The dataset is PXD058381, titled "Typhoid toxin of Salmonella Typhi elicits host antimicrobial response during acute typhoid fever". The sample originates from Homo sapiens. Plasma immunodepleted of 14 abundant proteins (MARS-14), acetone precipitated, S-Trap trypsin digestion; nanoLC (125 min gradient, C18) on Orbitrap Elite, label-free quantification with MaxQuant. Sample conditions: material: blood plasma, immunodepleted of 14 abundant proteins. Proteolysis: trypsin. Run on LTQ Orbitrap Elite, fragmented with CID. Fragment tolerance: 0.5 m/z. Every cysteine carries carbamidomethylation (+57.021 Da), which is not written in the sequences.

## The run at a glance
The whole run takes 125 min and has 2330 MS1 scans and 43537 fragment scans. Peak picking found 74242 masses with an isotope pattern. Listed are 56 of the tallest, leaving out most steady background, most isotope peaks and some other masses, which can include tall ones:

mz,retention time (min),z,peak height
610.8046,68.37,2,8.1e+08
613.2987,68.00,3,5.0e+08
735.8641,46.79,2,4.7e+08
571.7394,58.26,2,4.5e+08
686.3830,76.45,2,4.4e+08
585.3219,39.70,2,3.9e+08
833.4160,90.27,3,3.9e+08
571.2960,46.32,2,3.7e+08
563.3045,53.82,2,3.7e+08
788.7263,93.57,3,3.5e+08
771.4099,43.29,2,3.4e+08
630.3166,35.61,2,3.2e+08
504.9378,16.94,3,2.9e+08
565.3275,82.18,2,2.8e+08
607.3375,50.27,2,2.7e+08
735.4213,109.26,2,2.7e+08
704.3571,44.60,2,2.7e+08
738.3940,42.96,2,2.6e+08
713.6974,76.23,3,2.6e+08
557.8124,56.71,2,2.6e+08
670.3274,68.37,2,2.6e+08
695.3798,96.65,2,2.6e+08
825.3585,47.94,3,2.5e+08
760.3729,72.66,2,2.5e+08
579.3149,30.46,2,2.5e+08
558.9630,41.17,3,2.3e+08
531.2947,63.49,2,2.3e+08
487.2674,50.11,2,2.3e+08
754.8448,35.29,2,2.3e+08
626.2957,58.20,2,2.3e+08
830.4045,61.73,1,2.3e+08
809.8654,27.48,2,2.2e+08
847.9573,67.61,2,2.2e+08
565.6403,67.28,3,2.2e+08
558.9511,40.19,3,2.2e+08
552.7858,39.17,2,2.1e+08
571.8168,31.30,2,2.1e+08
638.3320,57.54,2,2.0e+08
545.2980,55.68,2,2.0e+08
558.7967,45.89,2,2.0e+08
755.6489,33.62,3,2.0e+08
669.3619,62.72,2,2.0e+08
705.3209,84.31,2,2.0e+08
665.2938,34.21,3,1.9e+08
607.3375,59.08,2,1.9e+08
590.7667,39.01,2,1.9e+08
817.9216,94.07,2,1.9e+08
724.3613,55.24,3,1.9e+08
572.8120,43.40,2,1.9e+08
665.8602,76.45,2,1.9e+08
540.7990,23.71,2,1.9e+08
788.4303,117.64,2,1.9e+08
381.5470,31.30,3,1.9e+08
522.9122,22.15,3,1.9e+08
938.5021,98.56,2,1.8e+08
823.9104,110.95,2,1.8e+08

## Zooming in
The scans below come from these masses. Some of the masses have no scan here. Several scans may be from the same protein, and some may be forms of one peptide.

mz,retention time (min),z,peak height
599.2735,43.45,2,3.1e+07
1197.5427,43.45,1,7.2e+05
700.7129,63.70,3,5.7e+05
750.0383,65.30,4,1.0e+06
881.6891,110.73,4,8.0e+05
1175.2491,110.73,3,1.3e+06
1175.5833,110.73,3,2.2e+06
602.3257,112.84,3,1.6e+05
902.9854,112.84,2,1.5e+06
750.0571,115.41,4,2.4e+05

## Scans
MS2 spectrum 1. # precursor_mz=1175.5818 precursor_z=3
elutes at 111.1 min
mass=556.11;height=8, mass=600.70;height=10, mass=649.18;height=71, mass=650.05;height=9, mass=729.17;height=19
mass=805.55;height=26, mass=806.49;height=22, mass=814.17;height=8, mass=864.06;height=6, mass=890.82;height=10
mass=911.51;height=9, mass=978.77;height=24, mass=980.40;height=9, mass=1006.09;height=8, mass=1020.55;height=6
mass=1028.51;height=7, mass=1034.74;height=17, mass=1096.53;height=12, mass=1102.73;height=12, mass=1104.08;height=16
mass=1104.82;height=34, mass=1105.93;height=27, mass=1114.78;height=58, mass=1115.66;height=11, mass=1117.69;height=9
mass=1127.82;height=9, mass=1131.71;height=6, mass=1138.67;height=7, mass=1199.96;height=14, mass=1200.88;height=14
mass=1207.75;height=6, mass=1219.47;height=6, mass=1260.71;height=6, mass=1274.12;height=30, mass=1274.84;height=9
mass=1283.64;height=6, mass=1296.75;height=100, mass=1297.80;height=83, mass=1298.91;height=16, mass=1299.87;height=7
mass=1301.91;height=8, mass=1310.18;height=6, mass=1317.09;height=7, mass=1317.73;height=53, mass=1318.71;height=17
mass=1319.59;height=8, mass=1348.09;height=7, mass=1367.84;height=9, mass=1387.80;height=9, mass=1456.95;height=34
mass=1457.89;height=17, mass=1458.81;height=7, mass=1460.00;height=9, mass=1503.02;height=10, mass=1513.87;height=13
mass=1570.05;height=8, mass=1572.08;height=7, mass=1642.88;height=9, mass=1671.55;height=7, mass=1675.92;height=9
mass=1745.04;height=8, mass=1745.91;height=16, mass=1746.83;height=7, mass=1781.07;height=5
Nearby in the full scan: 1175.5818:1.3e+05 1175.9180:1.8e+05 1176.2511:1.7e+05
Candidate: CTEEGKWSPELPVCAPIICPPPSIPTFATLR selected as M+1 [about even]
From: Beta-2-glycoprotein 1 (APOH, P02749), if the peptide is right
Labelled peaks:
600.70,y11²⁺
649.18,y12²⁺
729.17,y13²⁺
805.55,y7
864.06,b15-H2O²⁺
890.82,y16²⁺
1006.09,y18²⁺
1034.74,b18²⁺
1102.73,y10
1104.08,y20²⁺
1114.78,b19²⁺
1199.96,y11
1274.12,y23²⁺
1296.75,y12
1297.80,y12 iso1
1317.73,b11
1318.71,b11 iso1
1456.95,y13
1457.89,y13 iso1
1503.02,y27²⁺
1513.87,b13
1570.05,y14
1745.04,b15

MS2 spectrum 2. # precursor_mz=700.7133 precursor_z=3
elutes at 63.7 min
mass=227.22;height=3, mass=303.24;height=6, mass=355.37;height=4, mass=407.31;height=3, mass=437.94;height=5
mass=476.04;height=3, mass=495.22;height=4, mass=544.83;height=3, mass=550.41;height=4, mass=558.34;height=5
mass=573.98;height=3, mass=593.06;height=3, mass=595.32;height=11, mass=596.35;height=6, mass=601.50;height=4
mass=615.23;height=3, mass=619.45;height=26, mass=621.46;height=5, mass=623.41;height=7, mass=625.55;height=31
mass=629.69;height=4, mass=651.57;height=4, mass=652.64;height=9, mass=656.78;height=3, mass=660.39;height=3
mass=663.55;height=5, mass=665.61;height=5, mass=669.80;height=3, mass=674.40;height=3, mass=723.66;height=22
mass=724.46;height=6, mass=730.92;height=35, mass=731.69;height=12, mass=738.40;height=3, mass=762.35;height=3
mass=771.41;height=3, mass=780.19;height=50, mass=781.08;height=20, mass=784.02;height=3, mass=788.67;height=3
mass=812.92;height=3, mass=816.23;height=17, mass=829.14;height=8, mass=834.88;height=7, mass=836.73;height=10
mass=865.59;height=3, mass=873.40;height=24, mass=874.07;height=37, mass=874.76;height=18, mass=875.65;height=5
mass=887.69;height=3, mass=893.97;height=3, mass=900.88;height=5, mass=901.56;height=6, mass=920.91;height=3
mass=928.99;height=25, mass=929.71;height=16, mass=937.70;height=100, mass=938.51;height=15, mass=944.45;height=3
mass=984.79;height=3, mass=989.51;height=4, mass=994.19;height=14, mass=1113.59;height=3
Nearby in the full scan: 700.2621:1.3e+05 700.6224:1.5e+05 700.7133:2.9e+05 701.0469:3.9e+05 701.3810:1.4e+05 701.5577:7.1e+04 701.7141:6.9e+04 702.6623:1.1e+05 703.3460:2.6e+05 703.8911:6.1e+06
Candidate: LIQDAVTGLTVN[Deamidated]GQITGDKR [highly likely]
From: Inter-alpha-trypsin inhibitor heavy chain H3 (ITIH3, Q06033)
Labelled peaks:
227.22,b2
303.24,y2
355.37,b3
544.83,y10²⁺
558.34,y5-H2O
595.32,y11²⁺
619.45,y18-H2O³⁺
623.41,b6-NH3
625.55,y18³⁺
730.92,y14²⁺
780.19,y15²⁺
816.23,y16²⁺
873.40,y17²⁺
874.76,y8
875.65,y8 iso1
937.70,y18²⁺
989.51,y9
994.19,y19²⁺

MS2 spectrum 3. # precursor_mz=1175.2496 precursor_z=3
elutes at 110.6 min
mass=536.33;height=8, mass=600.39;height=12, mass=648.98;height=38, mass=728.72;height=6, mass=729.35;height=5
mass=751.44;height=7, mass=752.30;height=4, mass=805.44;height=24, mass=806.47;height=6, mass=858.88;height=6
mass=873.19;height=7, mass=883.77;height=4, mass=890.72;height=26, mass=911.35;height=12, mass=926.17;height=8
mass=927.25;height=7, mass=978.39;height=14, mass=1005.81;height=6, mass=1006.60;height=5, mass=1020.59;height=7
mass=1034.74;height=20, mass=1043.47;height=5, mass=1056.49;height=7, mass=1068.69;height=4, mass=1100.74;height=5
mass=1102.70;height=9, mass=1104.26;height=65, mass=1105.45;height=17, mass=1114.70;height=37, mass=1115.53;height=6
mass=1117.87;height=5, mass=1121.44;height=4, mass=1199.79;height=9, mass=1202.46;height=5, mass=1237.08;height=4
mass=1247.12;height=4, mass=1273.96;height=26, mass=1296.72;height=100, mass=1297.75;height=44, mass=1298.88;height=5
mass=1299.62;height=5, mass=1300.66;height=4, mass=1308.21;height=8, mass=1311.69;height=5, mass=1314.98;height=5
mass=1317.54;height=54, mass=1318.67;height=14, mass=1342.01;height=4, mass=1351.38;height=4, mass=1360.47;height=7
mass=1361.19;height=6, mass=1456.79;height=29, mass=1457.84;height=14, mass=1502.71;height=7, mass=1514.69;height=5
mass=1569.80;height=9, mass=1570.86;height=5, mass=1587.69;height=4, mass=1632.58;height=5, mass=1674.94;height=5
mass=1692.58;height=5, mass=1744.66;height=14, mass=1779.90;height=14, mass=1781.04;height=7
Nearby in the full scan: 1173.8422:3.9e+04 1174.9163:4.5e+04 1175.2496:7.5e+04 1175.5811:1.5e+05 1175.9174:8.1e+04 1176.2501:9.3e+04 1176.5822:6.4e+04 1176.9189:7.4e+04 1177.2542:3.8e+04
Candidate: CTEEGKWSPELPVCAPIICPPPSIPTFATLR [highly likely]
From: Beta-2-glycoprotein 1 (APOH, P02749)
Labelled peaks:
600.39,y11²⁺
648.98,y12²⁺
805.44,y7
806.47,y7 iso1
890.72,y16²⁺
926.17,y17²⁺
978.39,b8
1034.74,b18²⁺
1102.70,y10
1104.26,y20²⁺
1114.70,b19²⁺
1199.79,y11
1273.96,y23²⁺
1296.72,y12
1297.75,y12 iso1
1299.62,b11-H2O
1300.66,b11-H2O iso1
1308.21,y24-H2O²⁺
1317.54,b11
1318.67,b11 iso1
1456.79,y13
1457.84,y13 iso1
1502.71,y27²⁺
1569.80,y14
1570.86,y14 iso1
1744.66,b15
1779.90,y16
1781.04,y16 iso1

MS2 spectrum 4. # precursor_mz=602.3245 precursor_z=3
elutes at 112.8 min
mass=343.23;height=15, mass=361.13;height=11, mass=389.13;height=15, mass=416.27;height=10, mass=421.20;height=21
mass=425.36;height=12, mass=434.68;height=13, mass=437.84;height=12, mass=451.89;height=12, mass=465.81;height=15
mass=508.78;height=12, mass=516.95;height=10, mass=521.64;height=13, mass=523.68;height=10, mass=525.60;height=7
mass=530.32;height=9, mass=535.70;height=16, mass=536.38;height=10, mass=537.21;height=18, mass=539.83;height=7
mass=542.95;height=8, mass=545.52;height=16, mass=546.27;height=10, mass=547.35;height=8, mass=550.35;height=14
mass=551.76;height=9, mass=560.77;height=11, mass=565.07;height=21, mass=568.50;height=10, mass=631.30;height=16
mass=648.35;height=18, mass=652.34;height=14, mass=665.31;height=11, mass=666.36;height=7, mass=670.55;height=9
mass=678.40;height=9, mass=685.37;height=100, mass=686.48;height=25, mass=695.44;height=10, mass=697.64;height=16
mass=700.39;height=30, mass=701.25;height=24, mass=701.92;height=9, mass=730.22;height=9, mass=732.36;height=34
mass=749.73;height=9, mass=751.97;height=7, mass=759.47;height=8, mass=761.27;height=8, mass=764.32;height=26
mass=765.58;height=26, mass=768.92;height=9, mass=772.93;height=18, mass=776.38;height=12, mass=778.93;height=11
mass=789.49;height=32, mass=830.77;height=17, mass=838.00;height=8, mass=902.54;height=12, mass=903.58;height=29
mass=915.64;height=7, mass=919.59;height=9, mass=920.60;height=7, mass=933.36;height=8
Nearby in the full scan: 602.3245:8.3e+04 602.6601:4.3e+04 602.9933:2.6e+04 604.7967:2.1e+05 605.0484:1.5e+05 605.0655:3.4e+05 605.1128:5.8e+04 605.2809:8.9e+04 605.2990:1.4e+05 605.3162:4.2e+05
Candidate: FICPLTGLW[Dioxidation]PINTLK [highly likely]
From: Beta-2-glycoprotein 1 (APOH, P02749)
Labelled peaks:
343.23,y3-H2O or y6²⁺
421.20,b3
451.89,b8²⁺
508.78,y8²⁺
537.21,y9²⁺
560.77,b9²⁺
631.30,b5
685.37,y6
686.48,y6 iso1
732.36,b6
772.93,y13²⁺
789.49,b7
902.54,b8
903.58,y7

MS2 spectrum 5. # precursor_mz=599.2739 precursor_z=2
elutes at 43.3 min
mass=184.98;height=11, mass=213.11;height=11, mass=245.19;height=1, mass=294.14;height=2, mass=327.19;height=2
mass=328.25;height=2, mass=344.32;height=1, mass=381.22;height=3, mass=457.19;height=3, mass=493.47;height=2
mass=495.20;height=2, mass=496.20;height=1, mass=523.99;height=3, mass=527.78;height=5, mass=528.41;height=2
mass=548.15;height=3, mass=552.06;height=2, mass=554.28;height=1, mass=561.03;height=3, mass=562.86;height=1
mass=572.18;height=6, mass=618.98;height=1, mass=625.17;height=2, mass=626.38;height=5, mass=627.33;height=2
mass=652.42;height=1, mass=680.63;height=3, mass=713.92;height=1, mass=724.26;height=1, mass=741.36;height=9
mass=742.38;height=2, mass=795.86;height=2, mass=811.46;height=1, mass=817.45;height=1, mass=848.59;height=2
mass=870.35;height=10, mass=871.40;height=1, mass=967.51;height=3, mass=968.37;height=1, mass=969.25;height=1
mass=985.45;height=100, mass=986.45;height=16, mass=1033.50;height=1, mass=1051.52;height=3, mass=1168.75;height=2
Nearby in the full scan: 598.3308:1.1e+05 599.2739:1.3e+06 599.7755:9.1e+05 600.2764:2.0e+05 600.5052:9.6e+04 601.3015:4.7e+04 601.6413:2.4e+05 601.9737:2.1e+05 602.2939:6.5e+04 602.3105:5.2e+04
Candidate: LVDEDMNSFK [almost certain]
From: Inter-alpha-trypsin inhibitor heavy chain H3 (ITIH3, Q06033)
Labelled peaks:
184.98,a2
213.11,b2
294.14,y2
381.22,y3
457.19,b4
554.28,b5-H2O
572.18,b5
626.38,y5
627.33,y5 iso1
741.36,y6
742.38,y6 iso1
870.35,y7
871.40,y7 iso1
967.51,y8-H2O
985.45,y8
986.45,y8 iso1
1051.52,b9

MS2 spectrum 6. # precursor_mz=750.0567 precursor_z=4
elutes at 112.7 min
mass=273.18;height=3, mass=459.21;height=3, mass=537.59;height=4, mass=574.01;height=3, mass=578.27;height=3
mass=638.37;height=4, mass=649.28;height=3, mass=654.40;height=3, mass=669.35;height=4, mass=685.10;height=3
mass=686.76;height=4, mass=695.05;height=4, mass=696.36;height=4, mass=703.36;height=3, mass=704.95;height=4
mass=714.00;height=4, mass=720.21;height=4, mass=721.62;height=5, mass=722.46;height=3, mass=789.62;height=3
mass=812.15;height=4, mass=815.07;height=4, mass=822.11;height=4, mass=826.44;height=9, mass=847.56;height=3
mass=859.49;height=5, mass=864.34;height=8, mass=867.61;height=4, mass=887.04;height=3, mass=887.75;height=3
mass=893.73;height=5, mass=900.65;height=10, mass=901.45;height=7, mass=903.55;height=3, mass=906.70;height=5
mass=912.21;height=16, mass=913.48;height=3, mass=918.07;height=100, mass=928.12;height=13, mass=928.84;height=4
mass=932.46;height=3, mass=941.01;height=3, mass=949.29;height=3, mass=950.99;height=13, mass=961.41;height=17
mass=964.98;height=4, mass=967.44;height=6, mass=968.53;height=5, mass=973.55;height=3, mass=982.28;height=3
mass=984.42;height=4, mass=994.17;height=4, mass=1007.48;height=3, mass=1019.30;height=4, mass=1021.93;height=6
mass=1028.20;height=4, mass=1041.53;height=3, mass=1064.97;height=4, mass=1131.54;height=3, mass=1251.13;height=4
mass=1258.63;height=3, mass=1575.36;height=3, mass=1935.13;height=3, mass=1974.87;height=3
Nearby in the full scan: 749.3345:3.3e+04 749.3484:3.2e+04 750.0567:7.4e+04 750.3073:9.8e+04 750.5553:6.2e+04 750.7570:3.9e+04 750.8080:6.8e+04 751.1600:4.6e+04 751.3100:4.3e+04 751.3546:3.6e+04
Candidate: none found

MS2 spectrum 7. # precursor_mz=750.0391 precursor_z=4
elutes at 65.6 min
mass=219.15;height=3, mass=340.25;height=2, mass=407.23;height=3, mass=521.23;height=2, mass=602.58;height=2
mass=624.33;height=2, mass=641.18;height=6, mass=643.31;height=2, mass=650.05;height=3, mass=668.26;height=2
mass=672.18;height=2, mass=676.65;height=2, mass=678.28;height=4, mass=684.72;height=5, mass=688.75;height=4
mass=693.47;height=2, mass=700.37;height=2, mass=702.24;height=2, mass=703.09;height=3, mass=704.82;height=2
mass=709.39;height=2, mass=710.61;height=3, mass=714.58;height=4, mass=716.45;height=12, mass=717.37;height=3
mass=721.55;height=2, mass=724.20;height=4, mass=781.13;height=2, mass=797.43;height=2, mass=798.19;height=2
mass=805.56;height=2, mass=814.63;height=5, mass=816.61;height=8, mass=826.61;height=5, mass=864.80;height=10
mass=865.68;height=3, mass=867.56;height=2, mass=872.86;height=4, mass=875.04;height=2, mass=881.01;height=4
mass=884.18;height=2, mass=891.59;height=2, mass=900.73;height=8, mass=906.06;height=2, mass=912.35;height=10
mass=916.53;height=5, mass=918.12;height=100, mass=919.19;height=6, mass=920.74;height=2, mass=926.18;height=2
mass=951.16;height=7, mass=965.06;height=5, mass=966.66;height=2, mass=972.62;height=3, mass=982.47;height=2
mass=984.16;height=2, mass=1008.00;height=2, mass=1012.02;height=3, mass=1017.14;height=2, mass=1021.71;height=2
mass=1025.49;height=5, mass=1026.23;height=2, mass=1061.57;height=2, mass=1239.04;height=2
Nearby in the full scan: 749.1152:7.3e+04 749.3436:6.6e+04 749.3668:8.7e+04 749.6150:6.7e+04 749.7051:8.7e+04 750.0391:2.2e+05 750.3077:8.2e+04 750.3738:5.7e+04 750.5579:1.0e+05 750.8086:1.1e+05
Candidate: unidentified

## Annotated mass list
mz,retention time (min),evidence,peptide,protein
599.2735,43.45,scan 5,LVDEDMNSFK,ITIH3
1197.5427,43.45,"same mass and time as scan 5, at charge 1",LVDEDMNSFK,ITIH3
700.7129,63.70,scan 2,LIQDAVTGLTVN[Deamidated]GQITGDKR,ITIH3
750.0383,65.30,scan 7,not assigned,-
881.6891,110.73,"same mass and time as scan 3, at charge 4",CTEEGKWSPELPVCAPIICPPPSIPTFATLR,APOH
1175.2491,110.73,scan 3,CTEEGKWSPELPVCAPIICPPPSIPTFATLR,APOH
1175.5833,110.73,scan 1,CTEEGKWSPELPVCAPIICPPPSIPTFATLR selected as M+1 (only a guess),"APOH, if the peptide is right"
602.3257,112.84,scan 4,FICPLTGLW[Dioxidation]PINTLK,APOH
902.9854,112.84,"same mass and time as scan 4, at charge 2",FICPLTGLW[Dioxidation]PINTLK,APOH
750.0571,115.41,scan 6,not assigned,-

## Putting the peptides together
- Scans 2 and 5: 2 peptides of Inter-alpha-trypsin inhibitor heavy chain H3 (ITIH3, Q06033). These scans cover residues 507-516 and 679-698 of its 890 residues.
- Scans 3 and 4: 2 peptides of Beta-2-glycoprotein 1 (APOH, P02749). These scans cover residues 64-78 and 124-154 of its 345 residues. Scan 1 may belong here too.